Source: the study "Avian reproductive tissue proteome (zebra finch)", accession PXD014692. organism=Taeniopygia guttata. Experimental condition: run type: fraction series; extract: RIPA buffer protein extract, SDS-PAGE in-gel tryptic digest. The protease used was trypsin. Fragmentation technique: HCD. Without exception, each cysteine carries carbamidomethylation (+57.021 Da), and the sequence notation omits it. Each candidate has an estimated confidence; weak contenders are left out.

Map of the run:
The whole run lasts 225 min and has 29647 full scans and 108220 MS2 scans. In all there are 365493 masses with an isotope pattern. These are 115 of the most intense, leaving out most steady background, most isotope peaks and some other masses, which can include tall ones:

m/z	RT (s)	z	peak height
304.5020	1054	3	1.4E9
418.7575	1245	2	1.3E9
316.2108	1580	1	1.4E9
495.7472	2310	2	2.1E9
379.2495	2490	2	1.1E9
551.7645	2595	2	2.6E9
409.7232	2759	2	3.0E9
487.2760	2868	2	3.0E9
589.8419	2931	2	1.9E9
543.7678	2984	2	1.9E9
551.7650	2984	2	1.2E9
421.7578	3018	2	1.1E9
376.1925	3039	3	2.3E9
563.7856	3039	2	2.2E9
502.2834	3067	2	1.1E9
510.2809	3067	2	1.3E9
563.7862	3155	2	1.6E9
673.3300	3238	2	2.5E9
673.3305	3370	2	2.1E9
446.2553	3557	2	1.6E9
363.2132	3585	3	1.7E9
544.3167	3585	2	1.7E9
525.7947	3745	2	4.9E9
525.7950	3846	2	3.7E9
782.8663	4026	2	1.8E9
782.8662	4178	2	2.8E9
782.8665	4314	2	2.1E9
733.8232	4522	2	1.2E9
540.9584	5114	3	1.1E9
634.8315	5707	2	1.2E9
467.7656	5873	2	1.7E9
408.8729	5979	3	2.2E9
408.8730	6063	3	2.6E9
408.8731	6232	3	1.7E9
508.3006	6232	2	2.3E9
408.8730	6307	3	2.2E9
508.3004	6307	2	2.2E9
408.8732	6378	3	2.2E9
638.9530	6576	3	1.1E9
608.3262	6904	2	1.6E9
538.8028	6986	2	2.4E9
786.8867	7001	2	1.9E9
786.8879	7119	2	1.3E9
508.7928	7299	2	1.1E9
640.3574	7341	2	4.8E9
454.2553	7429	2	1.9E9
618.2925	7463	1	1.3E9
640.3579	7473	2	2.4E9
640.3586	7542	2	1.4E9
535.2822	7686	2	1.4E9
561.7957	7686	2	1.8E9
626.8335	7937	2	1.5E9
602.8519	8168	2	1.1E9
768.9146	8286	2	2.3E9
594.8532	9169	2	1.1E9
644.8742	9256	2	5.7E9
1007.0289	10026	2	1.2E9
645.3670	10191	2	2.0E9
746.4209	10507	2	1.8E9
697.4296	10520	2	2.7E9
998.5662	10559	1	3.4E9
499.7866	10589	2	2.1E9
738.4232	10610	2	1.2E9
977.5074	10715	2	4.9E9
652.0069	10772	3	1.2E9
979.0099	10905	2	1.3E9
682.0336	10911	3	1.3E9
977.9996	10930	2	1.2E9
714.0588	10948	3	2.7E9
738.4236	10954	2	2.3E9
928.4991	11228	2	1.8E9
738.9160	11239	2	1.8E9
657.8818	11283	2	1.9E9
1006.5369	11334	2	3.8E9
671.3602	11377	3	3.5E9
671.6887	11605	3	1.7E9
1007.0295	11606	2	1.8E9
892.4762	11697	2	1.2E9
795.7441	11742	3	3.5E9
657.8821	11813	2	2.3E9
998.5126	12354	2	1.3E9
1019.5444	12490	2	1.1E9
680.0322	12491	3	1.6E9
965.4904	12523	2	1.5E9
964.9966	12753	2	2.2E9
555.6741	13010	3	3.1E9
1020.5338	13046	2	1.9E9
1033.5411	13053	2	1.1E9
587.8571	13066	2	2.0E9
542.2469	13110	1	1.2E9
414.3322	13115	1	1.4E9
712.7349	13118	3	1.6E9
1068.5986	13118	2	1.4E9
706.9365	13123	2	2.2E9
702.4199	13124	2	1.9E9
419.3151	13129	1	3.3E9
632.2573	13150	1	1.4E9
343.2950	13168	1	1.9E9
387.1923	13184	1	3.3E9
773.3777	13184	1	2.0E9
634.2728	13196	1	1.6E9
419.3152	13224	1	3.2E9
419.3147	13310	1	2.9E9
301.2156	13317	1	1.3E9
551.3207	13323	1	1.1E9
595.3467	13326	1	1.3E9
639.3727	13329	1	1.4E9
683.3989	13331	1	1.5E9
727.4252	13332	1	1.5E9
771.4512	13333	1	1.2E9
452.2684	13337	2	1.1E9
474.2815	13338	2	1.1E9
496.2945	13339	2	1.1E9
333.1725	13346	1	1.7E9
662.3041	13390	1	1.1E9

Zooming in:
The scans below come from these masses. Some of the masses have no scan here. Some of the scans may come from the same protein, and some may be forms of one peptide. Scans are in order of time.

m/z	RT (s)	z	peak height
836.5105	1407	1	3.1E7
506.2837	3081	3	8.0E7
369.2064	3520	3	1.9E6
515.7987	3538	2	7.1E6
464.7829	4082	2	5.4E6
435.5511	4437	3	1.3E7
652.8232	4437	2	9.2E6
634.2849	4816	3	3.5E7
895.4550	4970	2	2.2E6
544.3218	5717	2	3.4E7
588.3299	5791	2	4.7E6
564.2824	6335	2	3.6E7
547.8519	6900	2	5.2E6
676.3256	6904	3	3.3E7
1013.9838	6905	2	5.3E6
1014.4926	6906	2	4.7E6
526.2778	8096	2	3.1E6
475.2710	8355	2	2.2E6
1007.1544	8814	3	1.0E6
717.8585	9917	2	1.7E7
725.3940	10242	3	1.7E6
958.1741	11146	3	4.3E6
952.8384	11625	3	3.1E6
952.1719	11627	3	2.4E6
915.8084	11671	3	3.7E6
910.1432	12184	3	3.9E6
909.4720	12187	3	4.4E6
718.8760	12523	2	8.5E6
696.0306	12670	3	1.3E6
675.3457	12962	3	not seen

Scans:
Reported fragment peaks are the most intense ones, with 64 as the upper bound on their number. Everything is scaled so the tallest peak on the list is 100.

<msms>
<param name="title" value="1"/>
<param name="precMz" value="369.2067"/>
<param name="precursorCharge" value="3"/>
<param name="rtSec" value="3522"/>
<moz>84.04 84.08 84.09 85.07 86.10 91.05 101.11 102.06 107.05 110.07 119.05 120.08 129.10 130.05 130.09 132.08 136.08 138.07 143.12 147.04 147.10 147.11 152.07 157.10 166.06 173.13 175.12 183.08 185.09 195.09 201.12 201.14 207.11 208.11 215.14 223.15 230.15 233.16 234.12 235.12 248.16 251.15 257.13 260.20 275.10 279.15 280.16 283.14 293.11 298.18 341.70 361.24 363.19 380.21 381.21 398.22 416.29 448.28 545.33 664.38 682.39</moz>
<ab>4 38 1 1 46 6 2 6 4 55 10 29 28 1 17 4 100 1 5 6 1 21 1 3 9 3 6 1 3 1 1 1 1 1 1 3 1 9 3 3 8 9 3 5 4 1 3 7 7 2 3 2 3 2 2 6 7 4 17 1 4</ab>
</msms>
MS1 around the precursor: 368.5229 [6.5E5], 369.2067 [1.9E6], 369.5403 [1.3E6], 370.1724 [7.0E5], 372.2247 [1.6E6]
Ranked matches:
  YFIHPSITK - 0.99
Source protein: Outer dense fiber protein 3-like (LOC100224784, A0A674G9K9)
Ions assigned: 147.11 -> y1, 248.16 -> y2, 361.24 -> y3, 448.28 -> y4, 545.33 -> y5, 682.39 -> y6, 341.70 -> y6 2+, 129.10 -> y1-H2O, 130.09 -> y1-NH3, 230.15 -> y2-H2O, 664.38 -> y6-H2O, 283.14 -> a2, 157.10 -> internal PS-CO, 173.13 -> internal SI-CO, 185.09 -> internal PS, 201.12 -> internal SI, 215.14 -> internal IT, 223.15 -> internal IH-CO, 235.12 -> internal HP, 251.15 -> internal IH, 280.16 -> internal PSI-H2O, 298.18 -> internal PSI, 398.22 -> internal FIH, 84.08 -> immonium K-NH3, 86.10 -> immonium L/I, 101.11 -> immonium K, 110.07 -> immonium H, 120.08 -> immonium F, 136.08 -> immonium Y

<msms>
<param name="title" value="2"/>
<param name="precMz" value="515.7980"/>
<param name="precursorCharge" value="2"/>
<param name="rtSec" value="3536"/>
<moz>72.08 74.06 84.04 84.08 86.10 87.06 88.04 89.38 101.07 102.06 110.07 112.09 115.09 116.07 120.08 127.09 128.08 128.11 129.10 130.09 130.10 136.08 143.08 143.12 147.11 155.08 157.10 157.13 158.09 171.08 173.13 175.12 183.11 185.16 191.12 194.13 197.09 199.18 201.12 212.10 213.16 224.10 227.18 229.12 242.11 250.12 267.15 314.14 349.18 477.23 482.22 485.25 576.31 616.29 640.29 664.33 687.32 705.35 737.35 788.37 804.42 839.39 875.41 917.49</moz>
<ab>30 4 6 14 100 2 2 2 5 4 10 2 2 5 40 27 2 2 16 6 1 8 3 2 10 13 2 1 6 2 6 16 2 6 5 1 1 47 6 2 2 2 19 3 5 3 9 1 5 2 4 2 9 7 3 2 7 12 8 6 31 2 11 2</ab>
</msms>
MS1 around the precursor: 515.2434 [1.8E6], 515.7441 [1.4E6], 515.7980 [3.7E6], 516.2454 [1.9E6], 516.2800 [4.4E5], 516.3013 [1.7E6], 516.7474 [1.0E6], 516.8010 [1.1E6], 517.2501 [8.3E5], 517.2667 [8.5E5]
Ranked matches:
  IIVENLSSR - 0.50
  LIVENLSSR - 0.50
The sequence fits with Ile and with Leu.
Source protein: Serine/arginine-rich splicing factor 5-like (LOC100220017, A0A674GP93)
Ions assigned, assuming the first: 175.12 -> y1, 349.18 -> y3, 576.31 -> y5, 705.35 -> y6, 804.42 -> y7, 227.18 -> b2, 158.09 -> y1-NH3, 199.18 -> a2, 173.13 -> internal LS-CO, 183.11 -> internal LS-H2O, 185.16 -> internal IV-CO, 201.12 -> internal LS, 213.16 -> internal IV, 229.12 -> internal VE, 72.08 -> immonium V, 84.04 -> immonium E-H2O, 86.10 -> immonium L/I, 87.06 -> immonium N, 102.06 -> immonium E, 112.09 -> immonium R-NH3

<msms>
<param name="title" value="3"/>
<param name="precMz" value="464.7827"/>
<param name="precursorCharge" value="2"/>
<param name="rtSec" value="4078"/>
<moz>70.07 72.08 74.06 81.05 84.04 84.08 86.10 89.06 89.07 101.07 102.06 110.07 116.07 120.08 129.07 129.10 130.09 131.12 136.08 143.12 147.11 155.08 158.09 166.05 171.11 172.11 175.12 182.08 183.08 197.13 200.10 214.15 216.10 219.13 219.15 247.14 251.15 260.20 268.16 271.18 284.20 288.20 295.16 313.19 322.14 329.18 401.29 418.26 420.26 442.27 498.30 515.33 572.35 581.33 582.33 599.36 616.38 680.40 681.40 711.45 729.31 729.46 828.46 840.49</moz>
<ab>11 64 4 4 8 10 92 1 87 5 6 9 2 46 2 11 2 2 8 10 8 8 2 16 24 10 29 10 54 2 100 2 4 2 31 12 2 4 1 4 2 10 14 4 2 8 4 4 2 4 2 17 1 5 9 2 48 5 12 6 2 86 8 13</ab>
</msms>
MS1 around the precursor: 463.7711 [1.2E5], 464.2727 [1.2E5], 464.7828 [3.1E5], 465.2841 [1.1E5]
Ranked matches:
  AQLTNLIR - 0.99
Source protein: Immediate early response 3-interacting protein 1 (IER3IP1, A0A674HAJ9)
Ions assigned: 175.12 -> y1, 288.20 -> y2, 401.29 -> y3, 515.33 -> y4, 616.38 -> y5, 729.46 -> y6, 200.10 -> b2, 313.19 -> b3, 158.09 -> y1-NH3, 271.18 -> y2-NH3, 498.30 -> y4-NH3, 711.45 -> y6-H2O, 840.49 -> y7-NH3, 420.26 -> y7-H2O 2+, 183.08 -> b2-NH3, 172.11 -> a2, 216.10 -> internal TN, 329.18 -> internal LTN, 442.27 -> internal LTNL, 74.06 -> immonium T, 84.04 -> immonium Q-NH3, 86.10 -> immonium L/I, 101.07 -> immonium Q

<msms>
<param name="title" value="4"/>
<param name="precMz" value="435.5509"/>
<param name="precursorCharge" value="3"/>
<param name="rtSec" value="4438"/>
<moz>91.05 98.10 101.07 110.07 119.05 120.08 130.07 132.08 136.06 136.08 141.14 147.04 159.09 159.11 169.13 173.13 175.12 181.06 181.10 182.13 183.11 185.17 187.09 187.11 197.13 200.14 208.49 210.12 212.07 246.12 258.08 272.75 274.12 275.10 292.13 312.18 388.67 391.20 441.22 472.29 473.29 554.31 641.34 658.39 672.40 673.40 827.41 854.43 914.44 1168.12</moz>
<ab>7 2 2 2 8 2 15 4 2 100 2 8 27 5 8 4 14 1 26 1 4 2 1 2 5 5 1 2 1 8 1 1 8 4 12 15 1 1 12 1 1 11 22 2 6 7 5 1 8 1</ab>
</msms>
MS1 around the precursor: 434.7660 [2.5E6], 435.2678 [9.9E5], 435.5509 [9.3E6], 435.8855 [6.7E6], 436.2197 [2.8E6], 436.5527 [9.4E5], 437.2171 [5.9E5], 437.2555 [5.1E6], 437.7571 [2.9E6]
Ranked matches:
  YQVSWSLEHR - 0.99
Source protein: Translocon-associated protein subunit delta (A0A674GVW6)
Ions assigned: 175.12 -> y1, 312.18 -> y2, 441.22 -> y3, 554.31 -> y4, 641.34 -> y5, 827.41 -> y6, 914.44 -> y7, 292.13 -> b2, 391.20 -> b3, 274.12 -> b2-H2O, 275.10 -> b2-NH3, 159.11 -> internal VS-CO, 187.11 -> internal VS, 101.07 -> immonium Q, 110.07 -> immonium H, 136.08 -> immonium Y, 159.09 -> immonium W

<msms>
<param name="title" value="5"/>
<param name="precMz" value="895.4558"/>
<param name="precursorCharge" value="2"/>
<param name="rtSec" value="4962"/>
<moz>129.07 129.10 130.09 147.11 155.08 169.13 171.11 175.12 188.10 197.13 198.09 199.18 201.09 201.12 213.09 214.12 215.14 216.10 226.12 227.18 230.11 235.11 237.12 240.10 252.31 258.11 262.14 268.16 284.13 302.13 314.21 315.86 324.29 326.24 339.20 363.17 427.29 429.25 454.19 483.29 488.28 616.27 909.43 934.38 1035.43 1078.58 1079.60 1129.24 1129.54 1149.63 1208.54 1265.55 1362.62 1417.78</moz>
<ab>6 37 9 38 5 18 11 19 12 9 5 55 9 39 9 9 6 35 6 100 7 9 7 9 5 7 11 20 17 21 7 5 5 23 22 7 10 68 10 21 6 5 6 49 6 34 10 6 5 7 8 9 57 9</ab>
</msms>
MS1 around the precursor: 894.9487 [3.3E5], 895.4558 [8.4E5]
Ranked matches:
  ILVTPGPSDYTTDPANK picked at isotope +1 - 0.99
Source protein: Outer dense fiber protein 3-like (LOC100224784, A0A674G9K9)
Ions assigned: 147.11 -> y1, 429.25 -> y4, 909.43 -> y8, 1208.54 -> y11, 1265.55 -> y12, 1362.62 -> y13, 227.18 -> b2, 326.24 -> b3, 427.29 -> b4, 129.10 -> y1-H2O, 130.09 -> y1-NH3, 199.18 -> a2, 155.08 -> internal PG, 201.12 -> internal VT, 213.09 -> internal DP, 284.13 -> internal DPA, 314.21 -> internal LVT, 454.19 -> internal PGPSD

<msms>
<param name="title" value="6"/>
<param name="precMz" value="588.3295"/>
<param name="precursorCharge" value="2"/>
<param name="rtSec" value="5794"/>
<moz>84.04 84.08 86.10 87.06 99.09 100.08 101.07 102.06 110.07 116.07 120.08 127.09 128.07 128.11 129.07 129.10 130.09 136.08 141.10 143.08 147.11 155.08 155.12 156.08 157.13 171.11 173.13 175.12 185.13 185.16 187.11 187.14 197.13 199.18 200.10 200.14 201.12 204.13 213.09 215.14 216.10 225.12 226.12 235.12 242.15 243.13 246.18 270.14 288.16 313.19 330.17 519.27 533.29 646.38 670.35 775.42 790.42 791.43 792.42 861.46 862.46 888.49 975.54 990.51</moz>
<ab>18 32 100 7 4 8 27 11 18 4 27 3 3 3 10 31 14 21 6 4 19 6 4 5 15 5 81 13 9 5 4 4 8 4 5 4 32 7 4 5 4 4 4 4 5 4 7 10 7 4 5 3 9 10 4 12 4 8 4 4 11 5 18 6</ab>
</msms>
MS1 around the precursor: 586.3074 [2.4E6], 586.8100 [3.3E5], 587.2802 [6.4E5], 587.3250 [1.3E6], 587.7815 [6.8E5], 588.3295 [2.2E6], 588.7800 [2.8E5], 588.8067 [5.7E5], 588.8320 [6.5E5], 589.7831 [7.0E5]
Ranked matches:
  SLSIEIGTEVK - 0.99
Source protein: BET1 homolog (BET1, A0A674H1G8)
Ions assigned: 147.11 -> y1, 246.18 -> y2, 533.29 -> y5, 646.38 -> y6, 775.42 -> y7, 888.49 -> y8, 975.54 -> y9, 201.12 -> b2, 288.16 -> b3, 129.10 -> y1-H2O, 130.09 -> y1-NH3, 270.14 -> b3-H2O, 173.13 -> a2, 171.11 -> internal IG, 215.14 -> internal IE-CO, 225.12 -> internal IE-H2O, 243.13 -> internal IE, 330.17 -> internal SIE, 84.04 -> immonium E-H2O, 84.08 -> immonium K-NH3, 86.10 -> immonium L/I, 102.06 -> immonium E
Probably co-isolated: ALQASALSAWR, 2+, precursor 587.32. Ions: 175.12 -> y1, 185.13 -> b2, 313.19 -> b3, 519.27 -> y4, 790.42 -> y7, 861.46 -> y8

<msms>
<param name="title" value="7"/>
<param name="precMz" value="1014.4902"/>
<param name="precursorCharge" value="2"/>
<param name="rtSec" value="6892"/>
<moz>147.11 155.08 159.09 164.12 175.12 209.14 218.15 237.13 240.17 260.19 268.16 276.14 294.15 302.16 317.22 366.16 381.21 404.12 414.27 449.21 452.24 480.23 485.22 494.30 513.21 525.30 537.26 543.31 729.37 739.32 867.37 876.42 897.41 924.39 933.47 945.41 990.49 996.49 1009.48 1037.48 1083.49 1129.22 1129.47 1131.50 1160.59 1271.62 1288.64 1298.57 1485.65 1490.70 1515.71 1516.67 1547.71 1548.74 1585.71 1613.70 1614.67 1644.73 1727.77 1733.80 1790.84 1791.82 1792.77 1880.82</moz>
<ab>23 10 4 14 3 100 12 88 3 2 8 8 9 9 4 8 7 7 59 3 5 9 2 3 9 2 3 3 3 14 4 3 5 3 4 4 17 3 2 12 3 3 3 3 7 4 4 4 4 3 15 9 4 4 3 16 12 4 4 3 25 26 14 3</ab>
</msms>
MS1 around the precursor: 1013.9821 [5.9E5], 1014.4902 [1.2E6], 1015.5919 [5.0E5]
Ranked matches:
  HVGWGSDQGIGGFGEEPGIK picked at isotope +1 - 0.99
Source protein: Immediate early response 3-interacting protein 1 (IER3IP1, A0A674HAJ9)
Ions assigned: 147.11 -> y1, 260.19 -> y2, 317.22 -> y3, 414.27 -> y4, 543.31 -> y5, 729.37 -> y7, 933.47 -> y9, 990.49 -> y10, 1160.59 -> y12, 1288.64 -> y13, 1490.70 -> y15, 1547.71 -> y16, 1733.80 -> y17, 1790.84 -> y18, 237.13 -> b2, 294.15 -> b3, 480.23 -> b4, 537.26 -> b5, 739.32 -> b7, 867.37 -> b8, 924.39 -> b9, 1037.48 -> b10, 1298.57 -> b13, 1613.70 -> b16, 1880.82 -> b19, 525.30 -> y5-H2O, 1271.62 -> y13-NH3, 276.14 -> b3-H2O, 209.14 -> a2, 452.24 -> a4, 1009.48 -> a10, 1585.71 -> a16, 155.08 -> internal PG, 268.16 -> internal PGI, 159.09 -> immonium W

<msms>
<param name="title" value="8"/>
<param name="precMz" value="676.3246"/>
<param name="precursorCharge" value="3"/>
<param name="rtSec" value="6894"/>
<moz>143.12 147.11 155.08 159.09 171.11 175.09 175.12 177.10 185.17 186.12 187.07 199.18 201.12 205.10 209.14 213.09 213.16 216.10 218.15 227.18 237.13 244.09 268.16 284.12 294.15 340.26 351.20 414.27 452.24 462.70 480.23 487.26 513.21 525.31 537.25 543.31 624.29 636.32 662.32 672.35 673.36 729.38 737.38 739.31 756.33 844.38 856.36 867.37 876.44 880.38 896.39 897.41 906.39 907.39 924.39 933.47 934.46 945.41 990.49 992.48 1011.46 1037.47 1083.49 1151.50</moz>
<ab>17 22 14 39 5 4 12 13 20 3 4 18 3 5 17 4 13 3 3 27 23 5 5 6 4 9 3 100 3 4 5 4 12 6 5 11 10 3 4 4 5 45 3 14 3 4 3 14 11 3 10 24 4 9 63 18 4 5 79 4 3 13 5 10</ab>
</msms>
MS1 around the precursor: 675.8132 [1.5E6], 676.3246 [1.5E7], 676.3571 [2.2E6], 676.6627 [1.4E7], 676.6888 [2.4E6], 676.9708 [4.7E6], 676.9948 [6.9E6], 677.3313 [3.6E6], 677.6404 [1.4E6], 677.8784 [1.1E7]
Ranked matches:
  HVGWGSDQGIGGFGEEPGIK - 0.99
Source protein: Immediate early response 3-interacting protein 1 (IER3IP1, A0A674HAJ9)
Ions assigned: 147.11 -> y1, 414.27 -> y4, 543.31 -> y5, 672.35 -> y6, 729.38 -> y7, 876.44 -> y8, 933.47 -> y9, 990.49 -> y10, 237.13 -> b2, 294.15 -> b3, 480.23 -> b4, 537.25 -> b5, 624.29 -> b6, 739.31 -> b7, 867.37 -> b8, 924.39 -> b9, 462.70 -> b9 2+, 1037.47 -> b10, 1151.50 -> b12, 525.31 -> y5-H2O, 636.32 -> y13-NH3 2+, 906.39 -> b9-H2O, 209.14 -> a2, 452.24 -> a4, 143.12 -> internal GI-CO, 155.08 -> internal PG, 171.11 -> internal GI, 177.10 -> internal GF-CO, 187.07 -> internal GE, 205.10 -> internal GF, 216.10 -> internal DQ-CO, 244.09 -> internal DQ, 268.16 -> internal PGI, 284.12 -> internal EPG, 159.09 -> immonium W

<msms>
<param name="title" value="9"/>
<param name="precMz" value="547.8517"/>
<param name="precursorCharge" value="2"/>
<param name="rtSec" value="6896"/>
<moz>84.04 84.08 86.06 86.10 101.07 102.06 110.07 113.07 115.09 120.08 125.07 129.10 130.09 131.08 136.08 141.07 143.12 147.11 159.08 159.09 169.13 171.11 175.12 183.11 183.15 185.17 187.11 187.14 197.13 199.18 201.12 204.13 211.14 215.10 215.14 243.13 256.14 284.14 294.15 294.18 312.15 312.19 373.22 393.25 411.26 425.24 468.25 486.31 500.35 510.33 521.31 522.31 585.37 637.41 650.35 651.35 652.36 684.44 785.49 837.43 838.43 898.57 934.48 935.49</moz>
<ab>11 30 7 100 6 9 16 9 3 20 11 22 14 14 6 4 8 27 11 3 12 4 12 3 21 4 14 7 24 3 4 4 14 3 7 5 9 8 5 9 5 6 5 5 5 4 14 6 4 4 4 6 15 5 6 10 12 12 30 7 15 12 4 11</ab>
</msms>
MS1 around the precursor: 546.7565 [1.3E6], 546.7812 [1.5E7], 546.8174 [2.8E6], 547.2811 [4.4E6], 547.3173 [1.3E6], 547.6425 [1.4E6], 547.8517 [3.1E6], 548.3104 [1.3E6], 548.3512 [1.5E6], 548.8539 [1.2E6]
Ranked matches:
  VPITVVIPTR - 0.99
Source protein: Tripeptidyl-peptidase 2 (TPP2, A0A674HT23)
Ions assigned: 175.12 -> y1, 373.22 -> y3, 486.31 -> y4, 585.37 -> y5, 684.44 -> y6, 785.49 -> y7, 393.25 -> y7 2+, 898.57 -> y8, 197.13 -> b2, 411.26 -> b4, 510.33 -> b5, 169.13 -> a2, 294.18 -> internal PIT-H2O, 312.19 -> internal PIT, 86.10 -> immonium L/I

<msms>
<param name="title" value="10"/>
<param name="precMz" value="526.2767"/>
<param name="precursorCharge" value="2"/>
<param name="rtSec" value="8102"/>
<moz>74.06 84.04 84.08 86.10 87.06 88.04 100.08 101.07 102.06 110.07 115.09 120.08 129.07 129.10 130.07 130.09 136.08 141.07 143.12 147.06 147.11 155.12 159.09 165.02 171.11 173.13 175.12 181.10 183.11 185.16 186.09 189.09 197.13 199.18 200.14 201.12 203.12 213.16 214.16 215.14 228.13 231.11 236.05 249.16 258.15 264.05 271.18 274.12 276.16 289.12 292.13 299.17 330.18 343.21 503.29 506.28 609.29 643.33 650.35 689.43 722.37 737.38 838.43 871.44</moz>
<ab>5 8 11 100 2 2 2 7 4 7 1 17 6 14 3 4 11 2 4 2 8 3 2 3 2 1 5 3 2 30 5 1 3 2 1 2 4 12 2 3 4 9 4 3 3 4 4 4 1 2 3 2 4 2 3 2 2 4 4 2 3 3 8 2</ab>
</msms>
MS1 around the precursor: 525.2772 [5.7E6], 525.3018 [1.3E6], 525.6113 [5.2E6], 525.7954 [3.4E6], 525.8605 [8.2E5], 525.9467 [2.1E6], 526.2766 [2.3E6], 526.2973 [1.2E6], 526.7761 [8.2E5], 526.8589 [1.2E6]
Ranked matches:
  [Delta:H(2)C(2)]-FGVLFADEK - 0.65
Source protein: Costars family protein ABRACL (ABRACL, H0ZKZ3), if the peptide is right
Ions assigned: 147.11 -> y1, 276.16 -> y2, 609.29 -> y5, 722.37 -> y6, 231.11 -> b2, 330.18 -> b3, 129.10 -> y1-H2O, 130.09 -> y1-NH3, 258.15 -> y2-H2O, 203.12 -> a2, 84.04 -> immonium E-H2O, 84.08 -> immonium K-NH3, 86.10 -> immonium L/I, 88.04 -> immonium D, 102.06 -> immonium E, 120.08 -> immonium F

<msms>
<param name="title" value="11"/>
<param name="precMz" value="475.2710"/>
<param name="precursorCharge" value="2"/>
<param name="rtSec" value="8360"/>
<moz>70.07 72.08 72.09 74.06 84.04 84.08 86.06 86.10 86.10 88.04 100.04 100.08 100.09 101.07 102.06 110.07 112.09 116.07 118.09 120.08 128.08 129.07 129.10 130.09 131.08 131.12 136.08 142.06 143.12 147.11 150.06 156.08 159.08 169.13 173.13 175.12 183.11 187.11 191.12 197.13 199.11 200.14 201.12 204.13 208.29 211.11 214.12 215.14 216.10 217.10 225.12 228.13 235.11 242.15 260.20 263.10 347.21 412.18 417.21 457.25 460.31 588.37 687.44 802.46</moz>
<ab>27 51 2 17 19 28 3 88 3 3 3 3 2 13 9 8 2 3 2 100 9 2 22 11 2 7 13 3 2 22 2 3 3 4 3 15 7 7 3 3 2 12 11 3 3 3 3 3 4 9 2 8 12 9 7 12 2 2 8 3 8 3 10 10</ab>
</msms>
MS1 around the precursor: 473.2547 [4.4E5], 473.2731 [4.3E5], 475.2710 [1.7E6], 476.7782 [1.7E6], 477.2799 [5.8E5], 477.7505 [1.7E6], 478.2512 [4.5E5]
Ranked matches:
  FDVQSLLK - 0.99
Source protein: Tripeptidyl-peptidase 2 (TPP2, A0A674HT23)
Ions assigned: 147.11 -> y1, 260.20 -> y2, 460.31 -> y4, 588.37 -> y5, 687.44 -> y6, 802.46 -> y7, 263.10 -> b2, 129.10 -> y1-H2O, 130.09 -> y1-NH3, 235.11 -> a2, 173.13 -> internal SL-CO, 183.11 -> internal SL-H2O, 200.14 -> internal VQ-CO, 201.12 -> internal SL, 216.10 -> internal QS, 228.13 -> internal VQ, 72.08 -> immonium V, 84.04 -> immonium Q-NH3, 84.08 -> immonium K-NH3, 86.10 -> immonium L/I, 88.04 -> immonium D, 101.07 -> immonium Q, 120.08 -> immonium F

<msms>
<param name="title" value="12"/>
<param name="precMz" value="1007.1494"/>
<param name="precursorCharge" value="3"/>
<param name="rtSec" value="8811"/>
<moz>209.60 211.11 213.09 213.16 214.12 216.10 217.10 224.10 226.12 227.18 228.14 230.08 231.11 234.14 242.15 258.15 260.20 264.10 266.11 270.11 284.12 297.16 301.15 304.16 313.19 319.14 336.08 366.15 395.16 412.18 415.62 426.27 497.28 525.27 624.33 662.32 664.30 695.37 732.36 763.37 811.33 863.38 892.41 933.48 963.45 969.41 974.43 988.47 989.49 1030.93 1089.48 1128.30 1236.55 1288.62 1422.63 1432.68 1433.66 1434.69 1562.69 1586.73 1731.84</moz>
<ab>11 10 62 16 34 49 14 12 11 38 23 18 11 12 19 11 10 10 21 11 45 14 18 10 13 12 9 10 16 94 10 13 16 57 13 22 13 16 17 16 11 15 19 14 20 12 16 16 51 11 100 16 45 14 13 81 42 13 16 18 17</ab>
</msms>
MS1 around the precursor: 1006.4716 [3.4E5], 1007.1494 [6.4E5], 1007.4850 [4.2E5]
Ranked matches:
  DPAQIVAPSDHGVGIEPVFPENTENTER picked at isotope +1 - 0.90
Source protein: Tripeptidyl-peptidase 2 (TPP2, A0A674HT23)
Ions assigned: 304.16 -> y2, 863.38 -> y7, 1089.48 -> y9, 1236.55 -> y10, 1432.68 -> y12, 1731.84 -> y15, 213.09 -> b2, 284.12 -> b3, 412.18 -> b4, 525.27 -> b5, 624.33 -> b6, 695.37 -> b7, 974.43 -> y8-H2O, 266.11 -> b3-H2O, 395.16 -> b4-NH3, 213.16 -> internal IV, 214.12 -> internal GVG, 216.10 -> internal NT, 242.15 -> internal QI, 297.16 -> internal PAQ, 313.19 -> internal AQI

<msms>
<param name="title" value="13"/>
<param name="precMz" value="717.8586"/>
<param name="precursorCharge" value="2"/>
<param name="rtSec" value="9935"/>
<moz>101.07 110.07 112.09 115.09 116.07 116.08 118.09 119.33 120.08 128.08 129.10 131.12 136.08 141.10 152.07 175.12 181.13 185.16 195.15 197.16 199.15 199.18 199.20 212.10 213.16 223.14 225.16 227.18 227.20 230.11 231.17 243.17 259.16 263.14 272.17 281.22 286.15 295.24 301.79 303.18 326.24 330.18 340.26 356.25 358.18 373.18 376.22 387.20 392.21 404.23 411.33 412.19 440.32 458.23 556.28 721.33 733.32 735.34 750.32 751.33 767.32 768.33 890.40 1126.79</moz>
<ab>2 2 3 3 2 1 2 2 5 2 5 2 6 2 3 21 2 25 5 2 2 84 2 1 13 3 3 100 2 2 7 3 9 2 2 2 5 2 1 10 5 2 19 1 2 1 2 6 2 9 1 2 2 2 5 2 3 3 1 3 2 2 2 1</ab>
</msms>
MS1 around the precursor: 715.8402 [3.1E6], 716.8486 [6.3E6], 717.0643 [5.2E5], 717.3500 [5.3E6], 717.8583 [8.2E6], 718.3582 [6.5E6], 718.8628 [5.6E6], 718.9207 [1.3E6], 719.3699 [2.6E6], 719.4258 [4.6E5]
Ranked matches: unidentified

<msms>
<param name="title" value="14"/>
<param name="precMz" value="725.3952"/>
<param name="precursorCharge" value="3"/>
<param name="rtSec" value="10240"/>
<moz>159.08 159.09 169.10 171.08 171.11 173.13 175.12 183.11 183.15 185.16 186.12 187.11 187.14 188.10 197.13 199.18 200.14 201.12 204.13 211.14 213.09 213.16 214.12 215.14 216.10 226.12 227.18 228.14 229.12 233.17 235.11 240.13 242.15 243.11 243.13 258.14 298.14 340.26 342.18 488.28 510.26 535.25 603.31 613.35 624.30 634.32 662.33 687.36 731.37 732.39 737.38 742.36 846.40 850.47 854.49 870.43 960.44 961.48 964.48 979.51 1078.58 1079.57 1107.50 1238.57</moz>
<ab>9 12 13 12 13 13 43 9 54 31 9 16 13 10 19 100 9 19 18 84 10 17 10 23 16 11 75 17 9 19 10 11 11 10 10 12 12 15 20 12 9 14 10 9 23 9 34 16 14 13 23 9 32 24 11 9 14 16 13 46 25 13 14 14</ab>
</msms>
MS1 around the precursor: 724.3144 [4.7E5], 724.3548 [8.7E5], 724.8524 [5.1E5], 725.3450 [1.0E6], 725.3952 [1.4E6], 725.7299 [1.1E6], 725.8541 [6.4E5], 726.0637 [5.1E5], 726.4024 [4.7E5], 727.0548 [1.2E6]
Ranked matches:
  LIKEELQNQVELLNSFEK - 0.99
Source protein: Tripeptidyl-peptidase 2 (TPP2, A0A674HT23)
Ions assigned: 510.26 -> y4, 624.30 -> y5, 737.38 -> y6, 850.47 -> y7, 979.51 -> y8, 1078.58 -> y9, 227.18 -> b2, 258.14 -> y2-H2O, 1079.57 -> b9-NH3, 199.18 -> a2

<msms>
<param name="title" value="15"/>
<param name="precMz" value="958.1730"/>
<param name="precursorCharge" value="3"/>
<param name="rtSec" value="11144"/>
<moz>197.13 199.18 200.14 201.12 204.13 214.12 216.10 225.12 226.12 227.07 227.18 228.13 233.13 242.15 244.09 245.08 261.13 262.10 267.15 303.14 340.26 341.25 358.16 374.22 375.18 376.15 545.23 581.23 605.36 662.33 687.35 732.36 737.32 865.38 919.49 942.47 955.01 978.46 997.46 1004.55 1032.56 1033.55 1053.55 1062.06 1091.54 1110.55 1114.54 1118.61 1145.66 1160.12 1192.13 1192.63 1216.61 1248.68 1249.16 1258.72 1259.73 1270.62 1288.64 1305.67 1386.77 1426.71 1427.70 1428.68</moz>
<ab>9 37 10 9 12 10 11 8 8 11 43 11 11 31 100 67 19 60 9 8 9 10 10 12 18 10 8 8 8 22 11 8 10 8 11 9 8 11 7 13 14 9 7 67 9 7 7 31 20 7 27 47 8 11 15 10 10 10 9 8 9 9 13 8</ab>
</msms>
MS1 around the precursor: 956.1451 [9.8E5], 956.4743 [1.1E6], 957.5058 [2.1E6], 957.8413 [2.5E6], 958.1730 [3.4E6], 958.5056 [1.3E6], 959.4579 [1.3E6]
Ranked matches:
  KIVTYQGELLLQGVHDNVDIM[Oxidation]LLQD picked at isotope +2 - 0.99
Source protein: Costars family protein ABRACL (ABRACL, H0ZKZ3)
Ions assigned: 262.10 -> y2, 375.18 -> y3, 1427.70 -> y12, 341.25 -> b3, 605.36 -> b5, 919.49 -> b8, 1032.56 -> b9, 1145.66 -> b10, 1258.72 -> b11, 955.01 -> b17 2+, 1004.55 -> b18 2+, 1062.06 -> b19 2+, 1118.61 -> b20 2+, 1192.13 -> b21 2+, 1248.68 -> b22 2+, 244.09 -> y2-H2O, 245.08 -> y2-NH3, 358.16 -> y3-NH3, 1053.55 -> b19-NH3 2+, 199.18 -> internal LL-CO, 201.12 -> internal VT, 214.12 -> internal NV, 227.18 -> internal LL, 233.13 -> internal IM[Oxidation]-CO, 242.15 -> internal LQ, 261.13 -> internal IM[Oxidation], 340.26 -> internal LLL, 376.15 -> internal DIM[Oxidation], 1192.63 -> b21 2+ isotope, 1259.73 -> b11 isotope

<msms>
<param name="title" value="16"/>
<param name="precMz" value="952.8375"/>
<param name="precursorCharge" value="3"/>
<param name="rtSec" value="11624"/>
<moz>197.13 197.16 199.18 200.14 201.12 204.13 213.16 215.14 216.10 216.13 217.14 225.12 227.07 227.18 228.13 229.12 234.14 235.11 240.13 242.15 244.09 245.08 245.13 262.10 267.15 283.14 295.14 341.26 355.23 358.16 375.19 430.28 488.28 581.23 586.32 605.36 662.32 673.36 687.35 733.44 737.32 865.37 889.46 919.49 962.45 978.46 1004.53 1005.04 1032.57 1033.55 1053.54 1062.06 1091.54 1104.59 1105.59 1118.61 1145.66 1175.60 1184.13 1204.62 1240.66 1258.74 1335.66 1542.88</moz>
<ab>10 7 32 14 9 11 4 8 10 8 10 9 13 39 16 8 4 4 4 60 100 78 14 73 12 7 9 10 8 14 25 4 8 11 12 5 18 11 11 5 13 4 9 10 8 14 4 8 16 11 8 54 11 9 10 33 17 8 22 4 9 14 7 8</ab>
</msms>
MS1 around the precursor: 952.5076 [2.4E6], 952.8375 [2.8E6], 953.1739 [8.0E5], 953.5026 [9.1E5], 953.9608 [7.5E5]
Ranked matches:
  KIVTYQGELLLQGVHDNVDIMLLQD picked at isotope +2 - 0.99
Source protein: Costars family protein ABRACL (ABRACL, H0ZKZ3)
Ions assigned: 262.10 -> y2, 375.19 -> y3, 488.28 -> y4, 341.26 -> b3, 605.36 -> b5, 733.44 -> b6, 919.49 -> b8, 1032.57 -> b9, 1145.66 -> b10, 1258.74 -> b11, 1542.88 -> b14, 1004.53 -> b18 2+, 1062.06 -> b19 2+, 1118.61 -> b20 2+, 1184.13 -> b21 2+, 1240.66 -> b22 2+, 244.09 -> y2-H2O, 245.08 -> y2-NH3, 358.16 -> y3-NH3, 889.46 -> b16-NH3 2+, 1053.54 -> b19-NH3 2+, 1175.60 -> b21-NH3 2+, 199.18 -> internal LL-CO, 201.12 -> internal VT, 213.16 -> internal IV, 217.14 -> internal IM-CO, 227.18 -> internal LL, 229.12 -> internal DI, 242.15 -> internal LQ, 245.13 -> internal IM, 355.23 -> internal LLQ, 1005.04 -> b18 2+ isotope

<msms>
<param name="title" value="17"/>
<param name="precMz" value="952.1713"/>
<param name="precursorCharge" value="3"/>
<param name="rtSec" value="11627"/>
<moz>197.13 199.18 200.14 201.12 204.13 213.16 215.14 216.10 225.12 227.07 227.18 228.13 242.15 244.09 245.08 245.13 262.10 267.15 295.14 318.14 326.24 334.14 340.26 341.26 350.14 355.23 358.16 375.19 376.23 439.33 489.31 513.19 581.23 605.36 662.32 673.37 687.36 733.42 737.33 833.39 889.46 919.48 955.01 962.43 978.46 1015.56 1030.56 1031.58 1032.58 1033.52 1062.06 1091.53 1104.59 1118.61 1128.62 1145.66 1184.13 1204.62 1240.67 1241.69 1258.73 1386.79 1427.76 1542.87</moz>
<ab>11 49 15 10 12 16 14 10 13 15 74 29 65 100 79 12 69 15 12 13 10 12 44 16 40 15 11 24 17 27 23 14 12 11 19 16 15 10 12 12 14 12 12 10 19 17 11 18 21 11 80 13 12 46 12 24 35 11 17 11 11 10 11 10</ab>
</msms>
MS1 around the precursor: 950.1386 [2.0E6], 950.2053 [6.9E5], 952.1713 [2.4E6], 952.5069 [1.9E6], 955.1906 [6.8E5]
Ranked matches:
  KIVTYQGELLLQGVHDNVDIMLLQD - 0.99
Source protein: Costars family protein ABRACL (ABRACL, H0ZKZ3)
Ions assigned: 262.10 -> y2, 375.19 -> y3, 341.26 -> b3, 605.36 -> b5, 733.42 -> b6, 919.48 -> b8, 1032.58 -> b9, 1145.66 -> b10, 1258.73 -> b11, 1386.79 -> b12, 1542.87 -> b14, 955.01 -> b17 2+, 1062.06 -> b19 2+, 1118.61 -> b20 2+, 1184.13 -> b21 2+, 1240.67 -> b22 2+, 244.09 -> y2-H2O, 245.08 -> y2-NH3, 358.16 -> y3-NH3, 1015.56 -> b9-NH3, 1128.62 -> b10-NH3, 1241.69 -> b11-NH3, 199.18 -> internal LL-CO, 201.12 -> internal VT, 213.16 -> internal IV, 227.18 -> internal LL, 242.15 -> internal LQ, 245.13 -> internal IM, 340.26 -> internal LLL, 355.23 -> internal LLQ

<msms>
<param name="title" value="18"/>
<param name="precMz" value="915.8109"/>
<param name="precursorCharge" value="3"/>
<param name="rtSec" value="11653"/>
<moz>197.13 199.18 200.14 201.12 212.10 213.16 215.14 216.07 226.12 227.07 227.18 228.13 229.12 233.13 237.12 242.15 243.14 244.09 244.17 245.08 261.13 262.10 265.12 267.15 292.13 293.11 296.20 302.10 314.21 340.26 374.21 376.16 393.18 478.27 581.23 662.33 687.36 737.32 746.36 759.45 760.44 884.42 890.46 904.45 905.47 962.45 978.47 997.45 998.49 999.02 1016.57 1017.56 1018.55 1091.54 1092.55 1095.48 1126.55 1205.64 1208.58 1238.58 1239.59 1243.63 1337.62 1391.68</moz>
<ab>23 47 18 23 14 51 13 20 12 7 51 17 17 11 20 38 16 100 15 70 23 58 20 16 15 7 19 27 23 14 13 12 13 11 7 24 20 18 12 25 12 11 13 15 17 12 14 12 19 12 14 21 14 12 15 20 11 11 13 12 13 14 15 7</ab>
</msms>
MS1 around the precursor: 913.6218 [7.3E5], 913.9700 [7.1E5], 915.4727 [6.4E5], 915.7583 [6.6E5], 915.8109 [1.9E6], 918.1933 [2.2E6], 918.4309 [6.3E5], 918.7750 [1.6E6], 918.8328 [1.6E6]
Ranked matches:
  IVTYQGELLLQGVHDNVDIM[Oxidation]LLQD picked at isotope +3 - 0.45
  IVTYQ[Deamidated]GELLLQGVHDNVDIM[Oxidation]LLQD picked at isotope +2 - 0.05
A deamidated peptide is hard to tell from a heavier isotope of the unmodified one.
Source protein: Costars family protein ABRACL (ABRACL, H0ZKZ3), if the peptide is right
Ions assigned, assuming the first: 262.10 -> y2, 213.16 -> b2, 314.21 -> b3, 1017.56 -> b9, 244.09 -> y2-H2O, 245.08 -> y2-NH3, 296.20 -> b3-H2O, 340.26 -> internal LLL, 374.21 -> internal IM[Oxidation]L, 376.16 -> internal DIM[Oxidation], 393.18 -> internal TYQ

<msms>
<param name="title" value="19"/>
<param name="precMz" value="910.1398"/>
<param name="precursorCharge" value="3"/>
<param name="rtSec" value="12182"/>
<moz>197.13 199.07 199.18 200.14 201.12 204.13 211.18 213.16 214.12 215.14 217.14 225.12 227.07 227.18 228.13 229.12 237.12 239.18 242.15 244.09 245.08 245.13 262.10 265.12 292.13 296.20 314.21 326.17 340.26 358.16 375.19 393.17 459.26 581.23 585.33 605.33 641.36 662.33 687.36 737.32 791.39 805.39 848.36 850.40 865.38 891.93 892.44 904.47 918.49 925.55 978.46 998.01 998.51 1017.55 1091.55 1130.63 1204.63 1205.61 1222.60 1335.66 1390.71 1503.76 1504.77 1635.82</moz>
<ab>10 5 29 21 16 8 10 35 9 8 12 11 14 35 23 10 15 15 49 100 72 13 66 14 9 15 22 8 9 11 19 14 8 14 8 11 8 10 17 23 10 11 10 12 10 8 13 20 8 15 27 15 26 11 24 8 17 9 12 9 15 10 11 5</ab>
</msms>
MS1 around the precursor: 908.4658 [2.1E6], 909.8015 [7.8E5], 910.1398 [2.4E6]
Ranked matches:
  IVTYQGELLLQGVHDNVDIMLLQD picked at isotope +2 - 0.75
  IVTYQGELLLQGVHDN[Deamidated]VDIMLLQD picked at isotope +1 - 0.10
A deamidated peptide is hard to tell from a heavier isotope of the unmodified one.
Source protein: Costars family protein ABRACL (ABRACL, H0ZKZ3)
Ions assigned, assuming the first: 262.10 -> y2, 375.19 -> y3, 213.16 -> b2, 314.21 -> b3, 605.33 -> b5, 791.39 -> b7, 904.47 -> b8, 1017.55 -> b9, 1130.63 -> b10, 998.01 -> b18 2+, 244.09 -> y2-H2O, 245.08 -> y2-NH3, 358.16 -> y3-NH3, 296.20 -> b3-H2O, 459.26 -> b4-H2O, 340.26 -> internal LLL, 393.17 -> internal TYQ, 998.51 -> b18 2+ isotope

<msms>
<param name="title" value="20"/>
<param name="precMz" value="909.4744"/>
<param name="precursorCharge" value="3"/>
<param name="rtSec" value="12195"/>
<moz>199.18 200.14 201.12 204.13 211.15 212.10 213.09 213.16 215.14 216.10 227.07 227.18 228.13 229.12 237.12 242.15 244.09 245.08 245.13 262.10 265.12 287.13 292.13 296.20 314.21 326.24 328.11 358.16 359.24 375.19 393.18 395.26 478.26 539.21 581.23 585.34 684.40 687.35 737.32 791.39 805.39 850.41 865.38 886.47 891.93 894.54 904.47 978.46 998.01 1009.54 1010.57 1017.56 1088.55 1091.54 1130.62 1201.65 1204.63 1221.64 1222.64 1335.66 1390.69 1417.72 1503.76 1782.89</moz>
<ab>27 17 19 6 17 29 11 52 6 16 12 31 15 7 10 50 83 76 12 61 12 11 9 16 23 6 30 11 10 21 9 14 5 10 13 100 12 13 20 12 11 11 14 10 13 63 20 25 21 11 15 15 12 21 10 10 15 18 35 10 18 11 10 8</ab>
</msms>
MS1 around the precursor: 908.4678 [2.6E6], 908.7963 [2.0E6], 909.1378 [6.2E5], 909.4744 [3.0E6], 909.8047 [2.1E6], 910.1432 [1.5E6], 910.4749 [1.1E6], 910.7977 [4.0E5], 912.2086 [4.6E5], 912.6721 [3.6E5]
Compared with scan 17, this peptide measures about 128.09 Da lighter. Shared peaks include that scan's y2 and y3. Shifted by that mass, divided by the ion's charge: that scan's b3 to 213.16 (b2 here), b8 to 791.39 (b7 here), b9 to 904.47 (b8 here), b10 to 1017.56 (b9 here), b19 2+ to 998.01 (b18 2+ here).
Ranked matches:
  IVTYQGELLLQGVHDNVDIMLLQD - 0.90
Source protein: Costars family protein ABRACL (ABRACL, H0ZKZ3)
Ions assigned: 262.10 -> y2, 375.19 -> y3, 213.16 -> b2, 314.21 -> b3, 791.39 -> b7, 904.47 -> b8, 1017.56 -> b9, 998.01 -> b18 2+, 244.09 -> y2-H2O, 245.08 -> y2-NH3, 358.16 -> y3-NH3, 296.20 -> b3-H2O, 886.47 -> b8-H2O, 393.18 -> internal TYQ

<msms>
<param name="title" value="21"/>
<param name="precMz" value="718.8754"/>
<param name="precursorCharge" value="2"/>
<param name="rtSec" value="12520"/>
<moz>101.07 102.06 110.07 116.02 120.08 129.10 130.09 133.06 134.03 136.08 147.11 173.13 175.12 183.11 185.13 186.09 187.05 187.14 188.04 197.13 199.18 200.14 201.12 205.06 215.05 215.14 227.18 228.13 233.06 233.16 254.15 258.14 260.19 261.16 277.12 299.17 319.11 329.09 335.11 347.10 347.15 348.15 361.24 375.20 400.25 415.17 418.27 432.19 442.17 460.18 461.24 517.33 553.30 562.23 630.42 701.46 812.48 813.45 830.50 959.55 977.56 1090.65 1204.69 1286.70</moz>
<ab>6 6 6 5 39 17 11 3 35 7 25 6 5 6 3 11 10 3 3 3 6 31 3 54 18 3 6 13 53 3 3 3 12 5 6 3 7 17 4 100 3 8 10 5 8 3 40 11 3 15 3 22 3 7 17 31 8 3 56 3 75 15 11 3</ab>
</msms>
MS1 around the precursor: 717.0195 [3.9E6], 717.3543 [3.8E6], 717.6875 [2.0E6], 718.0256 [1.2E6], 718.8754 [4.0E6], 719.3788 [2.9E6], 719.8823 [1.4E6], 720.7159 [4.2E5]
Ranked matches: unidentified

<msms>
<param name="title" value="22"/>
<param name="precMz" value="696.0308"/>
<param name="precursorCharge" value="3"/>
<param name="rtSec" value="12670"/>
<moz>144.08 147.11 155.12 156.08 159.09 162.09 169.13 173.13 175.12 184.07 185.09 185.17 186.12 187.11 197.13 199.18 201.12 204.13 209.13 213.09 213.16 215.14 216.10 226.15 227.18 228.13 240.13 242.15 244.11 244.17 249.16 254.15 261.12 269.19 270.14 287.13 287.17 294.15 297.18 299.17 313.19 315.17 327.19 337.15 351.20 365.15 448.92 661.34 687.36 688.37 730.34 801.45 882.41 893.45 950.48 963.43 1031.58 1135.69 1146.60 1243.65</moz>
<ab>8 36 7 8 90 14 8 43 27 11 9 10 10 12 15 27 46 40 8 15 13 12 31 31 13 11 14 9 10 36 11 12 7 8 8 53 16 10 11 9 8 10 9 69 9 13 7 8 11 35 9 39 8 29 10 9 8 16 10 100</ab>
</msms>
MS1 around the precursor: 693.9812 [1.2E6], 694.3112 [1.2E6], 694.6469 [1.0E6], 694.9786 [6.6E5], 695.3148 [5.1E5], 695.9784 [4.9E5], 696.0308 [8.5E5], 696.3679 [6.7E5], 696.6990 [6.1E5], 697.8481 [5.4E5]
Ranked matches:
  ISGWTNALPDMVISHLFGK - 0.99
Source protein: N-myc downstream regulated 1 (NDRG1, A0A674G7R1)
Ions assigned: 147.11 -> y1, 204.13 -> y2, 351.20 -> y3, 688.37 -> y6, 801.45 -> y7, 1031.58 -> y9, 1146.60 -> y10, 1243.65 -> y11, 201.12 -> b2, 730.34 -> b7, 186.12 -> y2-H2O, 187.11 -> y2-NH3, 240.13 -> b3-H2O, 173.13 -> a2, 185.09 -> internal PD-CO, 185.17 -> internal VI-CO, 213.09 -> internal PD, 213.16 -> internal VI, 216.10 -> internal TN, 244.11 -> internal GW, 287.13 -> internal TNA, 299.17 -> internal NAL, 159.09 -> immonium W

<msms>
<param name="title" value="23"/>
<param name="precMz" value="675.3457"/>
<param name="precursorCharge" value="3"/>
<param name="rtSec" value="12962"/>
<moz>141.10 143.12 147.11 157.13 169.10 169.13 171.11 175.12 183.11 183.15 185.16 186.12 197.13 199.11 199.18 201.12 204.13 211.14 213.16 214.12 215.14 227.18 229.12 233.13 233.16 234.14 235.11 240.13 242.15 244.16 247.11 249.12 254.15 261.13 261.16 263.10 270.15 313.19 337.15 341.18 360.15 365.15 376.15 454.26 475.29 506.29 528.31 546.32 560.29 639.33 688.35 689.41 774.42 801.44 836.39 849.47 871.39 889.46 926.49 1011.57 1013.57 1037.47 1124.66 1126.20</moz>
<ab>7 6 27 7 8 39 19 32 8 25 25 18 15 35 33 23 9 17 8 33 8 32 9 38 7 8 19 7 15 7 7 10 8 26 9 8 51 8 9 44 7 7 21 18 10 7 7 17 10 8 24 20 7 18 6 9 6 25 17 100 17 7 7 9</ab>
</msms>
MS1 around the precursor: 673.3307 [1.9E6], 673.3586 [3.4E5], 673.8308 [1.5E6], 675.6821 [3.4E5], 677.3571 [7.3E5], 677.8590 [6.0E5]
Ranked matches:
  M[Oxidation]LDFETFLPILQHFTR - 0.99
Source protein: Myosin light chain 4 (LOC100220758, A0A674HQK2)
Ions assigned: 175.12 -> y1, 560.29 -> y4, 688.35 -> y5, 801.44 -> y6, 1011.57 -> y8, 506.29 -> y8 2+, 1124.66 -> y9, 261.13 -> b2, 376.15 -> b3, 197.13 -> b2-CH4SO, 233.13 -> a2

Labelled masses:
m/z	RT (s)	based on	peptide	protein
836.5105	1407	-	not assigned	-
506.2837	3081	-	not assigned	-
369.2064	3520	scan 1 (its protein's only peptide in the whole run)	YFIHPSITK	Outer dense fiber protein 3-like (A0A674G9K9) (rests on one peptide)
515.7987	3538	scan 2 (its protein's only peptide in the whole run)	IIVENLSSR (I or L uncertain)	Serine/arginine-rich splicing factor 5-like (A0A674GP93) (rests on one peptide)
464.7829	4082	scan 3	AQLTNLIR	IER3IP1
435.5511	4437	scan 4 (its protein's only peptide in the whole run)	YQVSWSLEHR	Translocon-associated protein subunit delta (A0A674GVW6) (rests on one peptide)
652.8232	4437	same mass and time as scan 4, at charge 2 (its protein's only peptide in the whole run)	YQVSWSLEHR	Translocon-associated protein subunit delta (A0A674GVW6) (rests on one peptide)
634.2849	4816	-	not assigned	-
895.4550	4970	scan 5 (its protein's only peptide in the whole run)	ILVTPGPSDYTTDPANK picked at isotope +1	Outer dense fiber protein 3-like (A0A674G9K9) (rests on one peptide)
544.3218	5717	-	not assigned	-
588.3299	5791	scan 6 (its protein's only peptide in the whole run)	SLSIEIGTEVK	BET1 (rests on one peptide)
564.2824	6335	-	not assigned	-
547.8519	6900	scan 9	VPITVVIPTR	TPP2
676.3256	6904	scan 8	HVGWGSDQGIGGFGEEPGIK	IER3IP1
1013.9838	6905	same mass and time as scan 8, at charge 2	HVGWGSDQGIGGFGEEPGIK	IER3IP1
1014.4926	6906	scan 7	HVGWGSDQGIGGFGEEPGIK picked at isotope +1	IER3IP1
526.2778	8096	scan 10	[Delta:H(2)C(2)]-FGVLFADEK (uncertain)	ABRACL, if the peptide is right
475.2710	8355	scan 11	FDVQSLLK	TPP2
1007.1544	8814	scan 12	DPAQIVAPSDHGVGIEPVFPENTENTER picked at isotope +1	TPP2
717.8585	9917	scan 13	not assigned	-
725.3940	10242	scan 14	LIKEELQNQVELLNSFEK	TPP2
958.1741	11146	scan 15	KIVTYQGELLLQGVHDNVDIM[Oxidation]LLQD picked at isotope +2	ABRACL
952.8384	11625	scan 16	KIVTYQGELLLQGVHDNVDIMLLQD picked at isotope +2	ABRACL
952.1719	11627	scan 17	KIVTYQGELLLQGVHDNVDIMLLQD	ABRACL
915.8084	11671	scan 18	IVTYQGELLLQGVHDNVDIM[Oxidation]LLQD picked at isotope +3 (only a guess)	ABRACL, if the peptide is right
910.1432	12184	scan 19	IVTYQGELLLQGVHDNVDIMLLQD picked at isotope +2 (uncertain)	ABRACL
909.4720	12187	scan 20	IVTYQGELLLQGVHDNVDIMLLQD	ABRACL
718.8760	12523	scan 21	not assigned	-
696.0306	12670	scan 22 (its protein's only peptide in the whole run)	ISGWTNALPDMVISHLFGK	NDRG1 (rests on one peptide)
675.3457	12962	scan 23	M[Oxidation]LDFETFLPILQHFTR	Myosin light chain 4 (A0A674HQK2)

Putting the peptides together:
- Scans 1 and 5: 2 peptides of Outer dense fiber protein 3-like (LOC100224784, A0A674G9K9). These scans cover residues 198-206 and 225-241 of its 383 residues.
- Scans 3, 7 and 8: 2 peptides of Immediate early response 3-interacting protein 1 (IER3IP1, A0A674HAJ9). These scans cover residues 30-57 of its 91 residues.
- Scans 9, 11, 12 and 14: 4 peptides of Tripeptidyl-peptidase 2 (TPP2, A0A674HT23). These scans cover residues 168-185, 536-563, 628-637 and 772-779 of its 1259 residues.
- Scans 15, 16, 17, 19 and 20: 2 peptides of Costars family protein ABRACL (ABRACL, H0ZKZ3). These scans cover residues 144-168 of its 168 residues. Scans 10 and 18 may belong here too.